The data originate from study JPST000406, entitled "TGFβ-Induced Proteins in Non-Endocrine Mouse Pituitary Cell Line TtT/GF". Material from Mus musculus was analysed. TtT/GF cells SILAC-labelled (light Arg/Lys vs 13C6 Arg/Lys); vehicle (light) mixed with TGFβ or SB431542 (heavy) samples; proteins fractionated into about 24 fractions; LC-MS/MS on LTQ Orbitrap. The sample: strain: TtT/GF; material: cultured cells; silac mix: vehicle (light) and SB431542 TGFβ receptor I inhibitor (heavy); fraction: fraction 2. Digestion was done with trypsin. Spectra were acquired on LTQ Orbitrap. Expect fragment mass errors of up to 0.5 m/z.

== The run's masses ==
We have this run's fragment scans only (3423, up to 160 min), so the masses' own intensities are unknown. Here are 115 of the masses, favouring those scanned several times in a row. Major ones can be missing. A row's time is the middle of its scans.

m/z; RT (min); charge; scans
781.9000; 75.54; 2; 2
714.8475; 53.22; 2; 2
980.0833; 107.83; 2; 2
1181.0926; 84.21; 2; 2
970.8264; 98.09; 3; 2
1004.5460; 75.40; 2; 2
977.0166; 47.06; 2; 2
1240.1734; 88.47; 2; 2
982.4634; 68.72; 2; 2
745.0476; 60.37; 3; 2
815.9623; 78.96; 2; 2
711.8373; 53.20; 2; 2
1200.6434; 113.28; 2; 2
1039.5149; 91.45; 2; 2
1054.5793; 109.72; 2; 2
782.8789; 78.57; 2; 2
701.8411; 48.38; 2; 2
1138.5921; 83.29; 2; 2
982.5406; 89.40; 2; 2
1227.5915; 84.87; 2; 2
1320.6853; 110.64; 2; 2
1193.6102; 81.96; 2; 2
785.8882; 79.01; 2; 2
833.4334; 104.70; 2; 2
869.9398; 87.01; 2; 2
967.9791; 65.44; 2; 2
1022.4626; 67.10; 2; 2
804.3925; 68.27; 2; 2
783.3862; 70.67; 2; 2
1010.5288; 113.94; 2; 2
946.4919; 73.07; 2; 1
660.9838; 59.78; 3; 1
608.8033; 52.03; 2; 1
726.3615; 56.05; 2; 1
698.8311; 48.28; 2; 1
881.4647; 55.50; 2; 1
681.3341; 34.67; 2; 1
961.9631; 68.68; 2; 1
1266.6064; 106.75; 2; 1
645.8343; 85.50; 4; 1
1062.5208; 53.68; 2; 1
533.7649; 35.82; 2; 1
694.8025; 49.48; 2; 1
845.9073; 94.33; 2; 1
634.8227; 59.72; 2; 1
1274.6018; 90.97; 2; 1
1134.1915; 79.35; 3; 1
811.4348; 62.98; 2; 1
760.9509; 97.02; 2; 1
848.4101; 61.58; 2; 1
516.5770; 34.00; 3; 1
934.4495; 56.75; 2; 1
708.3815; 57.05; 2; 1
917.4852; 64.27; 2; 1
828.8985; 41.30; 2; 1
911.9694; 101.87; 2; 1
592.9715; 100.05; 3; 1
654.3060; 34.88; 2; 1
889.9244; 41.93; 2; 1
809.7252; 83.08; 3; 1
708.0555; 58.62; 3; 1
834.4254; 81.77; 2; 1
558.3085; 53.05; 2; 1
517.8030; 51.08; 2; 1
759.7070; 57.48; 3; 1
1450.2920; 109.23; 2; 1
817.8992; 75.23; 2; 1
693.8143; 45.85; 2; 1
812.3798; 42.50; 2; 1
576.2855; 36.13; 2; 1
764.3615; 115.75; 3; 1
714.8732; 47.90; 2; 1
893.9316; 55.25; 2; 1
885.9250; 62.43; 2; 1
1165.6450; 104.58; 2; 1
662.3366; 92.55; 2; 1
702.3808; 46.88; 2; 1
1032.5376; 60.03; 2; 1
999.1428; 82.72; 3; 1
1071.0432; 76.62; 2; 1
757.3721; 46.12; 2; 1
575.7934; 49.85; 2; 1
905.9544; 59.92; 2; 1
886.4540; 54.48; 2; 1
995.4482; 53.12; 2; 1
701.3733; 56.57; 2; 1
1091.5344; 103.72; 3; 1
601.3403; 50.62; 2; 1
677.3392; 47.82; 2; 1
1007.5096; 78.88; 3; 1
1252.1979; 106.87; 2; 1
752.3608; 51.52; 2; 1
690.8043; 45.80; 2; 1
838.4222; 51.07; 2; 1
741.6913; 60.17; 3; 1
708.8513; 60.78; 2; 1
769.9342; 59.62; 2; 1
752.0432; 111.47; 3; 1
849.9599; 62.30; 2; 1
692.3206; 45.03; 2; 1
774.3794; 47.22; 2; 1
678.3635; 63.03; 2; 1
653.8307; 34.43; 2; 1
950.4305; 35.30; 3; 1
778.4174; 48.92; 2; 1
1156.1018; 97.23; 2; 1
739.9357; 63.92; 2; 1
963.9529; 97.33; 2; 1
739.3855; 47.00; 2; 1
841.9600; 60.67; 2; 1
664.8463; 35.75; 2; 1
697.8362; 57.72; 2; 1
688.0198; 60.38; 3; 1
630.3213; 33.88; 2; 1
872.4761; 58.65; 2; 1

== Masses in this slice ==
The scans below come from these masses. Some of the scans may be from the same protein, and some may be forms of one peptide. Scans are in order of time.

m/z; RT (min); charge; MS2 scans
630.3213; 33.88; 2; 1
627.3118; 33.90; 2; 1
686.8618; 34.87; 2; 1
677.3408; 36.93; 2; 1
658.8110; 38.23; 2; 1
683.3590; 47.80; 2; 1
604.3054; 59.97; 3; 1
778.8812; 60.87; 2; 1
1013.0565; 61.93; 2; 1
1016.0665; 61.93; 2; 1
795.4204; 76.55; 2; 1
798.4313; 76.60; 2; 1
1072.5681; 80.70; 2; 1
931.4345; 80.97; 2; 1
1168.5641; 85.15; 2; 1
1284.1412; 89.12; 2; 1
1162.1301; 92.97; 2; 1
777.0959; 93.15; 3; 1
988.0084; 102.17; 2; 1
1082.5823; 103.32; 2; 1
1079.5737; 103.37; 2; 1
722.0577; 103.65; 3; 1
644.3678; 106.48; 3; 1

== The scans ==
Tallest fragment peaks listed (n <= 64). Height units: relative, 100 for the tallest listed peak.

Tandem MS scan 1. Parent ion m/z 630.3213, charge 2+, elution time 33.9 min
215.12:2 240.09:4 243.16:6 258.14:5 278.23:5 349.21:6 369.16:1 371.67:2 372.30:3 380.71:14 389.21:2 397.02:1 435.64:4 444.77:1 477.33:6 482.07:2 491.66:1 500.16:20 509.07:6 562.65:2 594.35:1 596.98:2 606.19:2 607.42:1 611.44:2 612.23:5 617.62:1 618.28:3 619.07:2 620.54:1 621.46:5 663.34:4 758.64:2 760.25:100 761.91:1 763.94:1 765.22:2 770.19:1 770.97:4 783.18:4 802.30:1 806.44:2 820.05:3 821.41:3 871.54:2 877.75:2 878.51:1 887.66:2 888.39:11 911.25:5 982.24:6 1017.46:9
Fragment matches:
* 278.23 = y2 +PR(+6.02)
* 349.21 = y3 +A
* 477.33 = y4 +Q
* 606.19 = y5 +E
* 663.34 = y6 +G
* 760.25 = y7 +P
* 380.71 = y7++
* 888.39 = y8 +Q
* 1017.46 = y9 +E
* 243.16 = b2 +LE
* 500.16 = b4 +EQ
* 783.18 = b7 +PGE
* 911.25 = b8 +Q
* 982.24 = b9 +A
* 482.07 = b4-H2O
* 765.22 = b7-H2O
* 215.12 = a2
* 621.46 = p-H2O++
Match: LEEQPGEQAPR(+6.02) [almost certain, 99%]

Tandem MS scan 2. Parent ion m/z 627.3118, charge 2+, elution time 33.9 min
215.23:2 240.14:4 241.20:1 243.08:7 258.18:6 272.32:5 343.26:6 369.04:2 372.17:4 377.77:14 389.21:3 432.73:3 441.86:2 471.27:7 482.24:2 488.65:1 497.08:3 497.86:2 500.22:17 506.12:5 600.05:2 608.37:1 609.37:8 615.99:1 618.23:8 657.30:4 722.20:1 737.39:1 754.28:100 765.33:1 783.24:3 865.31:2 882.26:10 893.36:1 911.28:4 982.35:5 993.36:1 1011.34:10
Relative to scan 1, the neutral mass is about 6.02 Da lighter. The peaks in common include that scan's b2, b4, b7, b8 and b9. Shifted by that mass: scan 1's y2 to 272.32, y3 to 343.26, y4 to 471.27, y6 to 657.30, y7 to 754.28.
Fragment matches:
* 272.32 = y2 +PR
* 343.26 = y3 +A
* 471.27 = y4 +Q
* 657.30 = y6 +GE
* 754.28 = y7 +P
* 377.77 = y7++
* 882.26 = y8 +Q
* 1011.34 = y9 +E
* 506.12 = y9++
* 243.08 = b2 +LE
* 372.17 = b3 +E
* 500.22 = b4 +Q
* 783.24 = b7 +PGE
* 911.28 = b8 +Q
* 982.35 = b9 +A
* 865.31 = y8-NH3
* 482.24 = b4-H2O
* 765.33 = b7-H2O
* 893.36 = b8-H2O
* 215.23 = a2
* 618.23 = p-H2O++
Match: LEEQPGEQAPR [almost certain, 99%]

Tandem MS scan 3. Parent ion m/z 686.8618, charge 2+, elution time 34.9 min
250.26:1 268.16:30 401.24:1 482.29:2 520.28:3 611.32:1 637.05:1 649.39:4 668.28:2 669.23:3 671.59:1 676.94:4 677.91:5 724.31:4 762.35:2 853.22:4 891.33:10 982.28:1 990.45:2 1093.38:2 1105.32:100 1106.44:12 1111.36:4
Fragment matches:
* 268.16 = y2 +SR(+6.02)
* 482.29 = y4 +VD
* 724.31 = y6 +IE
* 853.22 = y7 +E
* 1111.36 = y9 +EE
* 520.28 = b4
* 649.39 = b5 +E
* 762.35 = b6 +I
* 891.33 = b7 +E
* 990.45 = b8 +V
* 1105.32 = b9 +D
* 677.91 = p-H2O++
* 1106.44 = b9 isotope
Match: VR(+6.02)EEEIEVDSR(+6.02) [almost certain, 99%]

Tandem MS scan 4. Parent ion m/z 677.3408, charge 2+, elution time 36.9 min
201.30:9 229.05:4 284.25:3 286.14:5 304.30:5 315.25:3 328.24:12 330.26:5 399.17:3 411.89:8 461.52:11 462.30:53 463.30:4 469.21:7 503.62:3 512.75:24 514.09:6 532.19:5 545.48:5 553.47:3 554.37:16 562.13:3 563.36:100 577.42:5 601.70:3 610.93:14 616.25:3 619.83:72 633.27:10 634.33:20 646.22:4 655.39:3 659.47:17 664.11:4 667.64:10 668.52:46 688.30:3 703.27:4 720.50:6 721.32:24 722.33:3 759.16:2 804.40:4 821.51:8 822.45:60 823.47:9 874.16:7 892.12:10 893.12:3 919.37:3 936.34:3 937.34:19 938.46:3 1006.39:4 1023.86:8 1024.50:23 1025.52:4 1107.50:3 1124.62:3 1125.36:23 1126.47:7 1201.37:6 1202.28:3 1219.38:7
Fragment matches:
* 315.25 = y2 +R(+6.02)K(+6.02)
* 462.30 = y3 +F
* 577.42 = y4 +D
* 634.33 = y5 +G
* 721.32 = y6 +S
* 822.45 = y7 +T
* 411.89 = y7++
* 937.34 = y8 +D
* 469.21 = y8++
* 1024.50 = y9 +S
* 512.75 = y9++
* 1125.36 = y10 +T
* 563.36 = y10++
* 619.83 = y11++ +I
* 229.05 = b2 +DI
* 330.26 = b3 +T
* 532.19 = b5 +SD
* 633.27 = b6 +T
* 1201.37 = b11
* 804.40 = y7-H2O
* 919.37 = y8-H2O
* 1006.39 = y9-H2O
* 1107.50 = y10-H2O
* 554.37 = y10-H2O++
* 610.93 = y11-H2O++
* 399.17 = b4-H2O
* 514.09 = b5-H2O
* 668.52 = p-H2O++
* 463.30 = y3 isotope
* 722.33 = y6 isotope
* 823.47 = y7 isotope
* 938.46 = y8 isotope
* 1025.52 = y9 isotope
* 1126.47 = y10 isotope
* 1202.28 = b11 isotope
Match: DITSDTSGDFR(+6.02)K(+6.02) [almost certain, 99%]

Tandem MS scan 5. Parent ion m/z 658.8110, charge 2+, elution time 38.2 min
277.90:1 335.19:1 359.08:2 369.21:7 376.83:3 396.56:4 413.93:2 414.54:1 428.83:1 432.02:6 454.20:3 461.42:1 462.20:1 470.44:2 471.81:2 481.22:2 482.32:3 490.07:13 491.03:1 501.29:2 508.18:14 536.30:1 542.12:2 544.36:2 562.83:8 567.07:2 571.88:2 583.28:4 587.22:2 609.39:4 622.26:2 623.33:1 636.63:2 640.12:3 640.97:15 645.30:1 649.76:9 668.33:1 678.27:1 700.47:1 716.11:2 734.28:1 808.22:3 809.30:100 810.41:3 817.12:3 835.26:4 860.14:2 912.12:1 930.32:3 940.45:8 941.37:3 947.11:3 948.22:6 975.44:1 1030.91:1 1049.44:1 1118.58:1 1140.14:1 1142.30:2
Fragment matches:
* 369.21 = y3 +TSR(+6.02)
* 482.32 = y4 +I
* 583.28 = y5 +T
* 809.30 = y7 +PE
* 940.45 = y8 +M
* 1142.30 = y10 +SD
* 571.88 = y10++
* 508.18 = b5
* 835.26 = b8 +PET
* 948.22 = b9 +I
* 562.83 = y10-H2O++
* 359.08 = b4-H2O
* 490.07 = b5-H2O
* 817.12 = b8-H2O
* 930.32 = b9-H2O
* 649.76 = p-H2O++
* 491.03 = b5-H2O isotope
* 810.41 = y7 isotope
* 941.37 = y8 isotope
Match: SSSDMPETITSR(+6.02) [almost certain, 99%]

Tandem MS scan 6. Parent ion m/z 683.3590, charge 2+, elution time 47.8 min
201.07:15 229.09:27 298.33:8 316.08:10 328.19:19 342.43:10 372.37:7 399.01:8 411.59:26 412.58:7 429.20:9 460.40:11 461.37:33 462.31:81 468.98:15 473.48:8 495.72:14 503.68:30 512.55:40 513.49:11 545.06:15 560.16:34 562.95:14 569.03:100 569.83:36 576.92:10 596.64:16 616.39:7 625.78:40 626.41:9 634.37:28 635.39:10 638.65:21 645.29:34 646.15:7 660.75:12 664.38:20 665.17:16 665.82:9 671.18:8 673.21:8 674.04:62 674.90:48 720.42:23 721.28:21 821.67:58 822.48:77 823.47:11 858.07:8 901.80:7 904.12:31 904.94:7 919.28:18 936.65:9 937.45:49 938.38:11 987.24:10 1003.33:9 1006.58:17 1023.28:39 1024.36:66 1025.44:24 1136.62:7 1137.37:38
Fragment matches:
* 462.31 = y3 +FR(+6.02)K(+6.02)
* 634.37 = y5 +GD
* 822.48 = y7 +TS
* 937.45 = y8 +D
* 1024.36 = y9 +S
* 1137.37 = y10 +I
* 625.78 = y11++ +I
* 229.09 = b2 +DI
* 429.20 = b4 +IS
* 645.29 = b6 +DT
* 616.39 = y5-H2O
* 201.07 = a2
* 674.04 = p-H2O++
* 635.39 = y5 isotope
* 646.15 = b6 isotope
* 823.47 = y7 isotope
* 938.38 = y8 isotope
* 1025.44 = y9 isotope
Match: DIISDTSGDFR(+6.02)K(+6.02) [almost certain, 99%]

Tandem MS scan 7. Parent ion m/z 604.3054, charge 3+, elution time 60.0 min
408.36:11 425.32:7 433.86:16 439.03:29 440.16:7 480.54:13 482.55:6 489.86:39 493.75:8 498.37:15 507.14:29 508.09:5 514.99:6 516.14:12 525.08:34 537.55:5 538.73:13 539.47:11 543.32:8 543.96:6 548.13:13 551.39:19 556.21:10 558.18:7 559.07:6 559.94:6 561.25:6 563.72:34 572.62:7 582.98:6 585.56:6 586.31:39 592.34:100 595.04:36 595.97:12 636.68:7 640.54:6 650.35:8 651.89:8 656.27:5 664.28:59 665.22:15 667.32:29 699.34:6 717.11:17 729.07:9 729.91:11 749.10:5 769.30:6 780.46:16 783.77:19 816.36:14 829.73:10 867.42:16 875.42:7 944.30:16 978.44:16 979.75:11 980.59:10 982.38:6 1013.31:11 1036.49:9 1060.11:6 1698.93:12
Fragment matches:
* 667.32 = y6
* 780.46 = y7 +I
* 867.42 = y8 +S
* 498.37 = y9++ +Q
* 548.13 = y10++ +V
* 717.11 = b7
* 816.36 = b8 +V
* 944.30 = b9 +Q
* 516.14 = b10++ +S
* 572.62 = b11++ +I
* 636.68 = b12++ +Q
* 729.91 = b14++ +GE
* 829.73 = b16++ +LS
* 650.35 = y6-NH3
* 425.32 = y8-H2O++
* 978.44 = y9-NH3
* 538.73 = y10-H2O++
* 699.34 = b7-H2O
* 1013.31 = b10-H2O
* 507.14 = b10-H2O++
* 563.72 = b11-H2O++
* 656.27 = b13-H2O++
* 561.25 = a5
* 539.47 = y5 or y10-NH3++
Match: QAEMEGAVQSIQGELSK(+6.02) [almost certain, 99%]

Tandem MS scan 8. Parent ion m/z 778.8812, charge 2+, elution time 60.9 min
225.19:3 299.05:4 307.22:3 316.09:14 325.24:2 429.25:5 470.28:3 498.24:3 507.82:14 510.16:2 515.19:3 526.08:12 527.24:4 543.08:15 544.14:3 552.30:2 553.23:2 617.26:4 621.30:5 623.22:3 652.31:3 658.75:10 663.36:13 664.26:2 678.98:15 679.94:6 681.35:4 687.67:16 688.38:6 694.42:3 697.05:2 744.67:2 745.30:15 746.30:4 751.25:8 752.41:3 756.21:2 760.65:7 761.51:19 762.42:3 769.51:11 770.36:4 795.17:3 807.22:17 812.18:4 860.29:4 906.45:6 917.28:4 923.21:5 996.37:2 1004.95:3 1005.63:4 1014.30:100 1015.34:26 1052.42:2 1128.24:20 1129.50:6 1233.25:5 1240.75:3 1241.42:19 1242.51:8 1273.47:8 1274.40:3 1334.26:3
Fragment matches:
* 307.22 = y3 +GPK(+6.02)
* 470.28 = y4 +Y
* 617.26 = y5 +F
* 688.38 = y6 +A
* 745.30 = y7 +G
* 860.29 = y8 +D
* 917.28 = y9 +G
* 1014.30 = y10 +P
* 507.82 = y10++
* 1128.24 = y11 +N
* 1241.42 = y12 +L
* 621.30 = y12++
* 316.09 = b2 +WE
* 429.25 = b3 +L
* 543.08 = b4 +N
* 697.05 = b6 +PG
* 812.18 = b7 +D
* 996.37 = y10-H2O
* 526.08 = b4-NH3
* 623.22 = b5-NH3
* 678.98 = b6-H2O
* 795.17 = b7-NH3
* 923.21 = b9-NH3
* 1233.25 = b11-NH3
* 515.19 = a4
* 769.51 = p-H2O++
* 527.24 = b4-NH3 isotope
* 544.14 = b4 isotope
* 679.94 = b6-H2O isotope
* 746.30 = y7 isotope
* 1015.34 = y10 isotope
* 1242.51 = y12 isotope
Match: WELNPGDGAFYGPK(+6.02) [almost certain, 99%]

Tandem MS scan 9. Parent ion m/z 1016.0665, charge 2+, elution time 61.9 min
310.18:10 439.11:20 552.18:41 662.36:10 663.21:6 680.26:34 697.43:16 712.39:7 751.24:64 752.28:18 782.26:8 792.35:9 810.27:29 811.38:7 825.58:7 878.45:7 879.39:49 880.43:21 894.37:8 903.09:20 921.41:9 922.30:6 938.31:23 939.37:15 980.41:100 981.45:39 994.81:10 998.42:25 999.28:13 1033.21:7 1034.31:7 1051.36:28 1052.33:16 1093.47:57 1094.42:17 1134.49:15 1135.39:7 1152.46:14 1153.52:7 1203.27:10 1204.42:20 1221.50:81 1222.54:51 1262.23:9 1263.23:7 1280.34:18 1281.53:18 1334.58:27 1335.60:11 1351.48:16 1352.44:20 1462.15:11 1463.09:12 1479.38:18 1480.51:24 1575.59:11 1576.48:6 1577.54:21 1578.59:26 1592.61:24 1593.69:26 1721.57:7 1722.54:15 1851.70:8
Fragment matches:
* 310.18 = y2 +ER(+6.02)
* 439.11 = y3 +E
* 552.18 = y4 +L
* 680.26 = y5 +Q
* 751.24 = y6 +A
* 879.39 = y7 +Q
* 980.41 = y8 +T
* 1093.47 = y9 +L
* 1221.50 = y10 +Q
* 1334.58 = y11 +I
* 1577.54 = y13 +DQ
* 903.09 = y16++ +GAV
* 697.43 = b7
* 810.27 = b8 +I
* 938.31 = b9 +Q
* 1051.36 = b10 +L
* 1152.46 = b11 +T
* 1351.48 = b13 +QA
* 1592.61 = b15 +QL
* 1204.42 = y10-NH3
* 792.35 = b8-H2O
* 921.41 = b9-NH3
* 1034.31 = b10-NH3
* 1134.49 = b11-H2O
* 782.26 = a8
* 752.28 = y6 isotope
* 811.38 = b8 isotope
* 880.43 = y7 isotope
* 922.30 = b9-NH3 isotope
* 939.37 = b9 isotope
* 981.45 = y8 isotope
* 1052.33 = b10 isotope
* 1094.42 = y9 isotope
* 1153.52 = b11 isotope
* 1222.54 = y10 isotope
* 1335.60 = y11 isotope
* 1593.69 = b15 isotope
Match: IIGAVDQIQLTQAQLEER(+6.02) [almost certain, 99%]

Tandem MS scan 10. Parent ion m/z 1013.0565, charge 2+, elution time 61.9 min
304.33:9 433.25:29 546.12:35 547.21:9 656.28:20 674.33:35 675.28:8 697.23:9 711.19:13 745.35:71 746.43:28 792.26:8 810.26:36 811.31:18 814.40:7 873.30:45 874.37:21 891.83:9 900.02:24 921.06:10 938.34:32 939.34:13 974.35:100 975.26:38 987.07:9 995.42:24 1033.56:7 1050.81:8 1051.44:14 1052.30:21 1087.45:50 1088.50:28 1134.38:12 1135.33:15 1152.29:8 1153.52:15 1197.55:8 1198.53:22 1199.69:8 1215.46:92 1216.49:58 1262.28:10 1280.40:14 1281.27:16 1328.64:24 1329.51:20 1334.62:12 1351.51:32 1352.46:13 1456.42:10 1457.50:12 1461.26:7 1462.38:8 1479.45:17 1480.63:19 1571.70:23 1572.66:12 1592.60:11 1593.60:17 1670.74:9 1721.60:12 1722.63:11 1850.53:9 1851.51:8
Relative to scan 9, the neutral mass is about 6.02 Da lighter. Recurring here: scan 9's b7, b8, b9, b10 and b13. Shifted by that mass: scan 9's y3 to 433.25, y4 to 546.12, y5 to 674.33, y6 to 745.35, y7 to 873.30.
Fragment matches:
* 433.25 = y3 +EER
* 546.12 = y4 +L
* 674.33 = y5 +Q
* 745.35 = y6 +A
* 873.30 = y7 +Q
* 974.35 = y8 +T
* 1087.45 = y9 +L
* 1215.46 = y10 +Q
* 1328.64 = y11 +I
* 1571.70 = y13 +DQ
* 1670.74 = y14 +V
* 900.02 = y16++ +GA
* 697.23 = b7
* 810.26 = b8 +I
* 938.34 = b9 +Q
* 1051.44 = b10 +L
* 1351.51 = b13 +TQA
* 1197.55 = y10-H2O
* 1198.53 = y10-NH3
* 792.26 = b8-H2O
* 1033.56 = b10-H2O
* 1334.62 = b13-NH3
* 547.21 = y4 isotope
* 675.28 = y5 isotope
* 746.43 = y6 isotope
* 811.31 = b8 isotope
* 874.37 = y7 isotope
* 939.34 = b9 isotope
* 975.26 = y8 isotope
* 1088.50 = y9 isotope
* 1199.69 = y10-NH3 isotope
* 1216.49 = y10 isotope
* 1329.51 = y11 isotope
* 1352.46 = b13 isotope
* 1572.66 = y13 isotope
Match: IIGAVDQIQLTQAQLEER [almost certain, 99%]

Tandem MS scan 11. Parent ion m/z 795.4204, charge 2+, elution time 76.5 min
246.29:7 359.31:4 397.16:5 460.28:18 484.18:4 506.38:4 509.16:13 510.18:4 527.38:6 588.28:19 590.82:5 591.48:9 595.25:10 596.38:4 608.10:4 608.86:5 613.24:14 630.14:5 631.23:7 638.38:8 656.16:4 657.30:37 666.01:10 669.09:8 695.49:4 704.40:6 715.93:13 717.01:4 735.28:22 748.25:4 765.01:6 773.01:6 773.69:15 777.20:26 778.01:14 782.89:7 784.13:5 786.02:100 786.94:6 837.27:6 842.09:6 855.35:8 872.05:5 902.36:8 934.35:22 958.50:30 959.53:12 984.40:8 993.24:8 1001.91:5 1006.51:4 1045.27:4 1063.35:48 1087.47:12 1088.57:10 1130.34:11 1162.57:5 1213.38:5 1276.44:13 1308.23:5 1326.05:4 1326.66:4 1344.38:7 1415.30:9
Fragment matches:
* 460.28 = y4
* 588.28 = y5 +Q
* 735.28 = y6 +F
* 934.35 = y8 +QA
* 1063.35 = y9 +E
* 1162.57 = y10 +V
* 1276.44 = y11 +N
* 656.16 = b6
* 855.35 = b8 +QA
* 1130.34 = b10 +FQ
* 1344.38 = b12 +TI
* 1045.27 = y9-H2O
* 509.16 = b5-H2O
* 837.27 = b8-H2O
* 984.40 = b9-H2O
* 1213.38 = b11-H2O
* 1326.66 = b12-H2O
* 786.02 = p-H2O++
Match: EAINVEQAFQTIAR [almost certain, 99%]

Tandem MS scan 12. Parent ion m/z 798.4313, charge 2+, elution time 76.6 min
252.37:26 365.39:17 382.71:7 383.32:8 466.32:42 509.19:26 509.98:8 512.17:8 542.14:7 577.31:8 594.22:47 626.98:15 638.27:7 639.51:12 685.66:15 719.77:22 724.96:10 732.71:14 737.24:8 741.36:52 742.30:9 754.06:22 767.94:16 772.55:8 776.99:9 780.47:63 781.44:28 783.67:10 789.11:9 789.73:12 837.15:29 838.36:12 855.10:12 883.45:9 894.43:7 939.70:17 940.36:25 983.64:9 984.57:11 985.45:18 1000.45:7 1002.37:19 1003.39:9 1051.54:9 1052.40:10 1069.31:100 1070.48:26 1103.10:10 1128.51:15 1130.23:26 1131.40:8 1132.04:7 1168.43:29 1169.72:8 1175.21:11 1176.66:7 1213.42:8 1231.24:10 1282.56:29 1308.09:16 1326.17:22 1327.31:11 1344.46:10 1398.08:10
Against scan 11, this peptide measures about 6.02 Da heavier. The peaks in common include that scan's b10 and b12. Moved by the same mass: scan 11's y4 to 466.32, y5 to 594.22, y6 to 741.36, y8 to 940.36, y9 to 1069.31.
Fragment matches:
* 365.39 = y3 +IAR(+6.02)
* 466.32 = y4 +T
* 594.22 = y5 +Q
* 741.36 = y6 +F
* 940.36 = y8 +QA
* 1069.31 = y9 +E
* 1168.43 = y10 +V
* 1282.56 = y11 +N
* 1002.37 = b9
* 1130.23 = b10 +Q
* 1344.46 = b12 +TI
* 577.31 = y5-NH3
* 1051.54 = y9-H2O
* 1052.40 = y9-NH3
* 509.19 = b5-H2O
* 638.27 = b6-H2O
* 837.15 = b8-H2O
* 985.45 = b9-NH3
* 1213.42 = b11-H2O
* 742.30 = y6 isotope
* 1003.39 = b9 isotope
* 1070.48 = y9 isotope
* 1131.40 = b10 isotope
Match: EAINVEQAFQTIAR(+6.02) [almost certain, 99%]

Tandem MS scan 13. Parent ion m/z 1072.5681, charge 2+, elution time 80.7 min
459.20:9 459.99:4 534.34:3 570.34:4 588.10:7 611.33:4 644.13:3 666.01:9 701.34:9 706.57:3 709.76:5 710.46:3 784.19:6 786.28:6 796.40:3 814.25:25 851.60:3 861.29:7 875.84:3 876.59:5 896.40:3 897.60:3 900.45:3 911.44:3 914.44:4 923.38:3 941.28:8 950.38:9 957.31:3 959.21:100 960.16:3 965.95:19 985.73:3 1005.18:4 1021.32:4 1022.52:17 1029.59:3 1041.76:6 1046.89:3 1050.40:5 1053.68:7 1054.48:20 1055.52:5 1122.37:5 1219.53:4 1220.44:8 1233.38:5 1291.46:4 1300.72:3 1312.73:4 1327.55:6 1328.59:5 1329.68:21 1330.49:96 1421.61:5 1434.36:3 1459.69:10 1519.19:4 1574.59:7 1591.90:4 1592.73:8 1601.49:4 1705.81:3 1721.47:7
Fragment matches:
* 611.33 = y5
* 1022.52 = y9
* 1233.38 = y11 +PN
* 1330.49 = y12 +P
* 666.01 = y12++
* 1459.69 = y13 +E
* 1574.59 = y14 +D
* 861.29 = y15++ +F
* 959.21 = y17++ +PV
* 570.34 = b5
* 814.25 = b7 +DE
* 911.44 = b8 +P
* 1122.37 = b10 +PN
* 1219.53 = b11 +P
* 950.38 = y17-H2O++
* 796.40 = b7-H2O
* 786.28 = a7
Match: ILPVFDEPPNPTNVEESLK(+6.02) [almost certain, 99%]

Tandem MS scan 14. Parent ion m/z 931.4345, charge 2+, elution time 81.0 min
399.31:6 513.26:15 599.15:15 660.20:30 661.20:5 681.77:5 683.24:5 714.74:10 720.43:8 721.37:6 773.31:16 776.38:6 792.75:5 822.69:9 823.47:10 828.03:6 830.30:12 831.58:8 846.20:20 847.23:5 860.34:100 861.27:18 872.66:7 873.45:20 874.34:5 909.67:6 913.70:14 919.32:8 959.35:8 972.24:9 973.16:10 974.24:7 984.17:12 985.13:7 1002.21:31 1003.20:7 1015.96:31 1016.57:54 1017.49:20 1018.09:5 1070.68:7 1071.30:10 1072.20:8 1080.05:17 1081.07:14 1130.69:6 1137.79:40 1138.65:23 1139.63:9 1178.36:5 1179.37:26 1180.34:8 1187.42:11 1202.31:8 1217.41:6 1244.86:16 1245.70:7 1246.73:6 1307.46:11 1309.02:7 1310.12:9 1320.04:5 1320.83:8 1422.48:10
Fragment matches:
* 399.31 = y3 +SMR(+6.02)
* 513.26 = y4 +N
* 660.20 = y5 +F
* 773.31 = y6 +L
* 860.34 = y7 +S
* 959.35 = y8 +V
* 1016.57 = y9 +G
* 1179.37 = y10 +Y
* 1307.46 = y11 +Q
* 1422.48 = y12 +D
* 776.38 = y13++ +E
* 683.24 = b5
* 846.20 = b6 +Y
* 1002.21 = b8 +GV
* 1202.31 = b10 +SL
* 828.03 = b6-H2O
* 984.17 = b8-H2O
* 1071.30 = b9-H2O
* 661.20 = y5 isotope
* 847.23 = b6 isotope
* 861.27 = y7 isotope
* 1003.20 = b8 isotope
* 1017.49 = y9 isotope
* 1180.34 = y10 isotope
Match: FYEDQYGVSLFNSMR(+6.02) [almost certain, 99%]

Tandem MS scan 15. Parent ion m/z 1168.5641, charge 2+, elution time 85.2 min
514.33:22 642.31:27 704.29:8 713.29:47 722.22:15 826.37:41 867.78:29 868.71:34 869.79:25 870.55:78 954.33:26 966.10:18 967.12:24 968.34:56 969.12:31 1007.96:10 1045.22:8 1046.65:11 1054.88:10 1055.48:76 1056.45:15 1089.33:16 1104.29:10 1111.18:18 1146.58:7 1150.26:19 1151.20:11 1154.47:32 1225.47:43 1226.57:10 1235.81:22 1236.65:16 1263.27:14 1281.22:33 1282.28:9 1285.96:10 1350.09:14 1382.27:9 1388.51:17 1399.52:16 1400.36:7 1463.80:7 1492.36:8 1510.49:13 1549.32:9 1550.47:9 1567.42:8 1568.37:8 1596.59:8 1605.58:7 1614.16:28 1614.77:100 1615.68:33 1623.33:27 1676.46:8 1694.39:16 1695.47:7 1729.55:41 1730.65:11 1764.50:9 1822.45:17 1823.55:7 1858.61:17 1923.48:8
Fragment matches:
* 514.33 = y4
* 642.31 = y5 +Q
* 713.29 = y6 +A
* 826.37 = y7 +L
* 954.33 = y8 +Q
* 1055.48 = y9 +T
* 1154.47 = y10 +V
* 1225.47 = y11 +A
* 1388.51 = y12 +Y
* 1614.77 = y14 +PE
* 1729.55 = y15 +D
* 1858.61 = y16 +E
* 1007.96 = y18++ +GV
* 1089.33 = y19++ +Y
* 722.22 = b7
* 1111.18 = b10 +PEY
* 1281.22 = b12 +AV
* 1382.27 = b13 +T
* 1510.49 = b14 +Q
* 1694.39 = b16 +LA
* 1923.48 = b18 +QT
* 1596.59 = y14-H2O
* 704.29 = b7-H2O
* 1263.27 = b12-H2O
* 1492.36 = b14-H2O
* 1605.58 = b15-H2O
* 1056.45 = y9 isotope
* 1226.57 = y11 isotope
* 1282.28 = b12 isotope
* 1615.68 = y14 isotope
* 1695.47 = b16 isotope
* 1730.65 = y15 isotope
Match: ASYGVEDPEYAVTQLAQTTMR(+6.02) [almost certain, 99%]

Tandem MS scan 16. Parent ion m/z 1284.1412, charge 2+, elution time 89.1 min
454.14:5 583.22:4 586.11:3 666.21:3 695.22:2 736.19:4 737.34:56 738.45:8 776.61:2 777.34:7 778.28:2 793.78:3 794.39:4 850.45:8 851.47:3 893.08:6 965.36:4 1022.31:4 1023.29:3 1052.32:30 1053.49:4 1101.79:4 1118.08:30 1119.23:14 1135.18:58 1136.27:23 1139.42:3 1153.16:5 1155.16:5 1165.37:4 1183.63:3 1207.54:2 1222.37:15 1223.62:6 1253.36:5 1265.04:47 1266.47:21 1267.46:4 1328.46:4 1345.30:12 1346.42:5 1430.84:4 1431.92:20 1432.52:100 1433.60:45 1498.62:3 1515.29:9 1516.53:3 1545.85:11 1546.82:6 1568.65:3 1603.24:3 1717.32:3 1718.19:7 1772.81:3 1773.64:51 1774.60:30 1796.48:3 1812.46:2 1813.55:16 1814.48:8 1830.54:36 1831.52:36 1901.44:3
Fragment matches:
* 454.14 = y4
* 737.34 = y7 +PGE
* 850.45 = y8 +I
* 965.36 = y9 +D
* 1052.32 = y10 +S
* 1165.37 = y11 +L
* 1222.37 = y12 +G
* 1432.52 = y14 +PI
* 1545.85 = y15 +L
* 1773.64 = y17 +PM
* 666.21 = b5
* 1022.31 = b8 +QPM
* 1135.18 = b9 +L
* 1345.30 = b11 +PI
* 1515.29 = b13 +GL
* 1830.54 = b16 +SDI
* 1118.08 = b9-NH3
* 1328.46 = b11-NH3
* 1498.62 = b13-NH3
* 1813.55 = b16-NH3
* 738.45 = y7 isotope
* 851.47 = y8 isotope
* 1053.49 = y10 isotope
* 1119.23 = b9-NH3 isotope
* 1136.27 = b9 isotope
* 1346.42 = b11 isotope
* 1433.60 = y14 isotope
* 1546.82 = y15 isotope
* 1774.60 = y17 isotope
* 1814.48 = b16-NH3 isotope
* 1831.52 = b16 isotope
Match: VYC(+57.02)ENQPMLPIGLSDIPGEAMVK(+6.02) [almost certain, 99%]

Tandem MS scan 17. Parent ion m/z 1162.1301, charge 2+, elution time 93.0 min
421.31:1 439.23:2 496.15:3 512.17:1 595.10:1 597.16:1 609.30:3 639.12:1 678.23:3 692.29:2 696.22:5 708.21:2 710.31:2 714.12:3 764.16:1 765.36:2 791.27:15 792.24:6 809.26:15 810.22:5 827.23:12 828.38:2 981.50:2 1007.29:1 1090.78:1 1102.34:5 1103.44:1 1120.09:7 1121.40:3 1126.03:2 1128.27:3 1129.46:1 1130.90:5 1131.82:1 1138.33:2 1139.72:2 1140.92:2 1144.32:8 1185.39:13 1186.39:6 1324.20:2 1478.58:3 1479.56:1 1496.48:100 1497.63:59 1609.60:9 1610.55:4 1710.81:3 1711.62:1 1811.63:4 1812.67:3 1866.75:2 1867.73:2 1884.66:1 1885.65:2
Fragment matches:
* 639.12 = y5
* 1128.27 = y9
* 1185.39 = y10 +G
* 1496.48 = y13 +PTI
* 1609.60 = y14 +I
* 1710.81 = y15 +T
* 1811.63 = y16 +T
* 714.12 = b7
* 827.23 = b8 +I
* 1138.33 = b11 +PTI
* 1478.58 = y13-H2O
* 595.10 = b6-H2O
* 696.22 = b7-H2O
* 809.26 = b8-H2O
* 1007.29 = b10-H2O
* 1121.40 = b11-NH3
* 1866.75 = b18-H2O
* 828.38 = b8 isotope
* 1129.46 = y9 isotope
* 1186.39 = y10 isotope
* 1497.63 = y13 isotope
* 1610.55 = y14 isotope
* 1711.62 = y15 isotope
* 1812.67 = y16 isotope
Match: LGEIVTTIPTIGFNVETVEYK [highly likely, 90%]

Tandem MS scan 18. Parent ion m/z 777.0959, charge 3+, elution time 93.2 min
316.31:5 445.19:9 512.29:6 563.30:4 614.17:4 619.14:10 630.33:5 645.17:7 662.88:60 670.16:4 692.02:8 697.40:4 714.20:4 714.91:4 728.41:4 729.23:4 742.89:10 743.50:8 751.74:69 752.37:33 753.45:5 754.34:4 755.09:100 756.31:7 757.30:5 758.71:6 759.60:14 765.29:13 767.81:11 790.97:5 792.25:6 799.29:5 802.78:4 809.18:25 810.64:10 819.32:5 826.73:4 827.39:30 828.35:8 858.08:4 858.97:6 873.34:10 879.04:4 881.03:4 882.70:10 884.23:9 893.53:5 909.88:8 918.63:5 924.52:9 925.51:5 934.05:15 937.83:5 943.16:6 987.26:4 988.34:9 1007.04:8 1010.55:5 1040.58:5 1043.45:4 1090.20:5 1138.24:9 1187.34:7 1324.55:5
Fragment matches:
* 445.19 = y3 +EYK(+6.02)
* 873.34 = y7
* 751.74 = y13++
* 858.97 = y15++ +TI
* 512.29 = b5
* 714.20 = b7 +TT
* 827.39 = b8 +I
* 924.52 = b9 +P
* 893.53 = b17++
* 742.89 = y13-H2O++
* 662.88 = b13-H2O++
* 934.05 = b18-H2O++
* 828.35 = b8 isotope
* 925.51 = b9 isotope
Match: LGEIVTTIPTIGFNVETVEYK(+6.02) [almost certain, 99%]

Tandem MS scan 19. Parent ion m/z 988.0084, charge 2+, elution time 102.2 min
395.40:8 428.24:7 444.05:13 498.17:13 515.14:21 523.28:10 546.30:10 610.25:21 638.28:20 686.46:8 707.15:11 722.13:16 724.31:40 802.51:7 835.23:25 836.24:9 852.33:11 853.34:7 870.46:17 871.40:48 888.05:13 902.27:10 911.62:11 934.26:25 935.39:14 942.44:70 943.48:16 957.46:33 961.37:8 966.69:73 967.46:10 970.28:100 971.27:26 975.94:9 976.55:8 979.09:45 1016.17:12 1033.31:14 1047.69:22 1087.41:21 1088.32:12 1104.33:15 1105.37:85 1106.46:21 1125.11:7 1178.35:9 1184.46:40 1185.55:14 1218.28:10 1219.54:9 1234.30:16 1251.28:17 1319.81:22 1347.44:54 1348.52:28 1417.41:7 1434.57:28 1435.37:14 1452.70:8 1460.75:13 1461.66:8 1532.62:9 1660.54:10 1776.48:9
Fragment matches:
* 610.25 = y6
* 724.31 = y7 +N
* 871.40 = y8 +F
* 942.44 = y9 +A
* 1105.37 = y10 +Y
* 1434.57 = y13 +DTL
* 428.24 = b3 +QWL
* 870.46 = b7
* 1452.70 = b12
* 638.28 = b5-H2O
* 852.33 = b7-H2O
* 523.28 = y5 or b4-H2O
* 1087.41 = b9-NH3 or y10-H2O
* 979.09 = p-H2O++
* 943.48 = y9 isotope
* 1106.46 = y10 isotope
Match: QWLIDTLYAFNSGAVDR(+6.02) [almost certain, 99%]

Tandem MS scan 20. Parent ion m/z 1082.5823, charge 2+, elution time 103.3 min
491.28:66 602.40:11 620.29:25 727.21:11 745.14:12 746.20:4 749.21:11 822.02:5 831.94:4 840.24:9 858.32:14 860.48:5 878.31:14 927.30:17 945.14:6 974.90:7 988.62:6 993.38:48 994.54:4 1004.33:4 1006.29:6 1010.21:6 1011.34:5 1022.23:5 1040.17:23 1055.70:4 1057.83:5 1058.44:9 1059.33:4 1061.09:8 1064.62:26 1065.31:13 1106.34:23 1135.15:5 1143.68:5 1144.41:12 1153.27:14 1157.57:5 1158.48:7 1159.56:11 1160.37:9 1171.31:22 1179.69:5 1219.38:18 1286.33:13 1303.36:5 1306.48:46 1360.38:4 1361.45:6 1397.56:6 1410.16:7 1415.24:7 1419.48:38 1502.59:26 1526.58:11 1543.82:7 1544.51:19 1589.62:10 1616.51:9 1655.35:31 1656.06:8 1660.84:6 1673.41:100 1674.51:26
Fragment matches:
* 491.28 = y4
* 620.29 = y5 +E
* 749.21 = y6 +E
* 878.31 = y7 +E
* 993.38 = y8 +D
* 1106.34 = y9 +L
* 1219.38 = y10 +L
* 1306.48 = y11 +S
* 1419.48 = y12 +I
* 1589.62 = y14 +GI
* 1660.84 = y15 +A
* 745.14 = b8
* 858.32 = b9 +I
* 945.14 = b10 +S
* 1058.44 = b11 +L
* 1171.31 = b12 +L
* 1286.33 = b13 +D
* 1544.51 = b15 +EE
* 1673.41 = b16 +E
* 727.21 = b8-H2O
* 840.24 = b9-H2O
* 927.30 = b10-H2O
* 1040.17 = b11-H2O
* 1153.27 = b12-H2O
* 1397.56 = b14-H2O
* 1526.58 = b15-H2O
* 746.20 = b8 isotope
* 994.54 = y8 isotope
* 1059.33 = b11 isotope
* 1674.51 = b16 isotope
Match: MITSAAGIISLLDEEEPQLK(+6.02) [almost certain, 99%]

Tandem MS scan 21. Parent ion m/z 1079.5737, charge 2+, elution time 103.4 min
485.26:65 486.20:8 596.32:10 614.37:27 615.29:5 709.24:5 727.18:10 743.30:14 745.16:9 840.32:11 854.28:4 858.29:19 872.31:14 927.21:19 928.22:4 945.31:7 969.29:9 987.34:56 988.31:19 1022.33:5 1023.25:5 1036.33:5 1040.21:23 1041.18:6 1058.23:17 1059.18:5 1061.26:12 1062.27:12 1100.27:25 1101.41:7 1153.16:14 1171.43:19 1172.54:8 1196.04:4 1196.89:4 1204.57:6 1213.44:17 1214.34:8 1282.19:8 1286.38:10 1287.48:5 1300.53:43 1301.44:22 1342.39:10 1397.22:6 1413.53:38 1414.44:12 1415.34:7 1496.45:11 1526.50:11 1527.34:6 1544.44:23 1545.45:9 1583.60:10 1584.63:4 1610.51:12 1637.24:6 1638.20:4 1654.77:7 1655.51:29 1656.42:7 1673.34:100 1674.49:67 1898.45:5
Relative to scan 20, the neutral mass is about 6.02 Da lighter. The peaks in common include scan 20's b8, b9, b10, b11, b12, b13, b15 and b16. Moved by the same mass: that scan's y4 to 485.26, y5 to 614.37, y6 to 743.30, y7 to 872.31, y8 to 987.34.
Fragment matches:
* 485.26 = y4
* 614.37 = y5 +E
* 743.30 = y6 +E
* 872.31 = y7 +E
* 987.34 = y8 +D
* 1100.27 = y9 +L
* 1213.44 = y10 +L
* 1300.53 = y11 +S
* 1413.53 = y12 +I
* 1583.60 = y14 +GI
* 1654.77 = y15 +A
* 745.16 = b8
* 858.29 = b9 +I
* 945.31 = b10 +S
* 1058.23 = b11 +L
* 1171.43 = b12 +L
* 1286.38 = b13 +D
* 1544.44 = b15 +EE
* 1673.34 = b16 +E
* 969.29 = y8-H2O
* 727.18 = b8-H2O
* 840.32 = b9-H2O
* 927.21 = b10-H2O
* 1040.21 = b11-H2O
* 1655.51 = b16-H2O
* 1526.50 = y13 or b15-H2O
* 615.29 = y5 isotope
* 928.22 = b10-H2O isotope
* 988.31 = y8 isotope
* 1041.18 = b11-H2O isotope
* 1059.18 = b11 isotope
* 1101.41 = y9 isotope
* 1172.54 = b12 isotope
* 1214.34 = y10 isotope
* 1287.48 = b13 isotope
* 1301.44 = y11 isotope
* 1414.44 = y12 isotope
* 1545.45 = b15 isotope
* 1584.63 = y14 isotope
* 1656.42 = b16-H2O isotope
* 1674.49 = b16 isotope
Match: MITSAAGIISLLDEEEPQLK [almost certain, 99%]

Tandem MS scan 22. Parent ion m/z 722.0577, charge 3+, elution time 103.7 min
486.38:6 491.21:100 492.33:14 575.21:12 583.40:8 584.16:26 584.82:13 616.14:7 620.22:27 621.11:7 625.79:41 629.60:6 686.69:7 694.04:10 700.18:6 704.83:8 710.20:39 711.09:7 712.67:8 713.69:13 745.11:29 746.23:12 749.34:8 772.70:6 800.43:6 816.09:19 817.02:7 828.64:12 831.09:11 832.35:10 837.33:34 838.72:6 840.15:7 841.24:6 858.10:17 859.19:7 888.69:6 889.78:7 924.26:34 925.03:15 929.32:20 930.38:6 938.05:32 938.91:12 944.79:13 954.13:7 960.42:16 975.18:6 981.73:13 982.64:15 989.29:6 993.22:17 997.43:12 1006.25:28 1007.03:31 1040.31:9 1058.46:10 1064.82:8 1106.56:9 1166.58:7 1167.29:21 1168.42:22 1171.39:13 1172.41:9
Same neutral mass as scan 20, at another charge and at about the same time. The peaks in common include that scan's b9, b11, b12, y4, y5, y6, y8 and y9.
Fragment matches:
* 491.21 = y4
* 620.22 = y5 +E
* 749.34 = y6 +E
* 993.22 = y8 +DE
* 1106.56 = y9 +L
* 710.20 = y12++ +ISL
* 831.09 = y15++ +AGI
* 960.42 = y18++ +TSA
* 575.21 = b6
* 745.11 = b8 +GI
* 858.10 = b9 +I
* 1058.46 = b11 +SL
* 1171.39 = b12 +L
* 772.70 = b15++ +DEE
* 837.33 = b16++ +E
* 1006.25 = b19++ +PQL
* 975.18 = y8-H2O
* 840.15 = b9-H2O
* 1040.31 = b11-H2O
* 997.43 = b19-H2O++
* 492.33 = y4 isotope
* 621.11 = y5 isotope
* 746.23 = b8 isotope
* 859.19 = b9 isotope
* 1172.41 = b12 isotope
Match: MITSAAGIISLLDEEEPQLK(+6.02) [almost certain, 99%]

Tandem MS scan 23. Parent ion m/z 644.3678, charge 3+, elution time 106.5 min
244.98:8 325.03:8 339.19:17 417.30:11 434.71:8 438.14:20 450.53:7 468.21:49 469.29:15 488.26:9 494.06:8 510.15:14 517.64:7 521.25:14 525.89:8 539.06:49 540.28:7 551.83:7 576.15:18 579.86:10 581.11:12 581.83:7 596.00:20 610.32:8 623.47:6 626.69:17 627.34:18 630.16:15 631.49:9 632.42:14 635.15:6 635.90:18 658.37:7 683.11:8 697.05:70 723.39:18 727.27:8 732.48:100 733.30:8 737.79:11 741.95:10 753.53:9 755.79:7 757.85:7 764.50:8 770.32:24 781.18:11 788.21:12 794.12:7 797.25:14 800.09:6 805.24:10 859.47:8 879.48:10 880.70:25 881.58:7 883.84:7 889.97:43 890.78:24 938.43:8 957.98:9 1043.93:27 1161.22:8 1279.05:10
Fragment matches:
* 339.19 = y3 +DAK(+6.02)
* 468.21 = y4 +E
* 539.06 = y5 +A
* 781.18 = y7 +EL
* 581.11 = y11++
* 737.79 = y14++ +SLL
* 770.32 = b7
* 938.43 = b9 +PA
* 576.15 = b11++ +IV
* 697.05 = b13++ +EL
* 732.48 = b14++ +A
* 797.25 = b15++ +E
* 889.97 = b17++ +DA
* 521.25 = y5-H2O
* 488.26 = y9-H2O++
* 631.49 = b12-H2O++
* 723.39 = b14-H2O++
* 788.21 = b15-H2O++
* 469.29 = y4 isotope
Match: QLSQSLLPAIVELAEDAK(+6.02) [highly likely, 90%]

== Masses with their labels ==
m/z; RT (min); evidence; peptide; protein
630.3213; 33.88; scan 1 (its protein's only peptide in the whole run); LEEQPGEQAPR(+6.02); Hdgfl2 (rests on one peptide)
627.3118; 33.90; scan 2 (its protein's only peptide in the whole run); LEEQPGEQAPR; Hdgfl2 (rests on one peptide)
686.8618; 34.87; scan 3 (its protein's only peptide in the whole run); VR(+6.02)EEEIEVDSR(+6.02); Nolc1 (rests on one peptide)
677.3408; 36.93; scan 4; DITSDTSGDFR(+6.02)K(+6.02); Anxa1
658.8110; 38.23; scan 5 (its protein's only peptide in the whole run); SSSDMPETITSR(+6.02); Hm13 (rests on one peptide)
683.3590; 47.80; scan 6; DIISDTSGDFR(+6.02)K(+6.02); Anxa2
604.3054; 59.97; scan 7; QAEMEGAVQSIQGELSK(+6.02); Cavin1
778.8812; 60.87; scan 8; WELNPGDGAFYGPK(+6.02); Tars1
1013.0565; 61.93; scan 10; IIGAVDQIQLTQAQLEER; Cavin1
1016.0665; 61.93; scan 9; IIGAVDQIQLTQAQLEER(+6.02); Cavin1
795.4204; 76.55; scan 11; EAINVEQAFQTIAR; Rab7a
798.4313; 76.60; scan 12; EAINVEQAFQTIAR(+6.02); Rab7a
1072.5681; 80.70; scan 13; ILPVFDEPPNPTNVEESLK(+6.02); Tmod3
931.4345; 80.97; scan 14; FYEDQYGVSLFNSMR(+6.02); Niban2
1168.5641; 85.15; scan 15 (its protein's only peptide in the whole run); ASYGVEDPEYAVTQLAQTTMR(+6.02); Stoml2 (rests on one peptide)
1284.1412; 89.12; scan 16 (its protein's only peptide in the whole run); VYC(+57.02)ENQPMLPIGLSDIPGEAMVK(+6.02); Csnk2b (rests on one peptide)
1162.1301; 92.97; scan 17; LGEIVTTIPTIGFNVETVEYK; Arf1 (or a close relative)
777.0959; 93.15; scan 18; LGEIVTTIPTIGFNVETVEYK(+6.02); Arf1 (or a close relative)
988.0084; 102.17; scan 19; QWLIDTLYAFNSGAVDR(+6.02); Psmd13
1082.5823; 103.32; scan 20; MITSAAGIISLLDEEEPQLK(+6.02); Psmd1
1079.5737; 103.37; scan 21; MITSAAGIISLLDEEEPQLK; Psmd1
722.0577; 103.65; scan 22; MITSAAGIISLLDEEEPQLK(+6.02); Psmd1
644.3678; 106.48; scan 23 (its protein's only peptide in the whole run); QLSQSLLPAIVELAEDAK(+6.02); Ppp2r1a (or a close relative) (rests on one peptide)

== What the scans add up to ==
- Scans 7, 9 and 10: 2 peptides of Caveolae-associated protein 1 (Cavin1, O54724). These scans cover residues 63-97 of its 392 residues.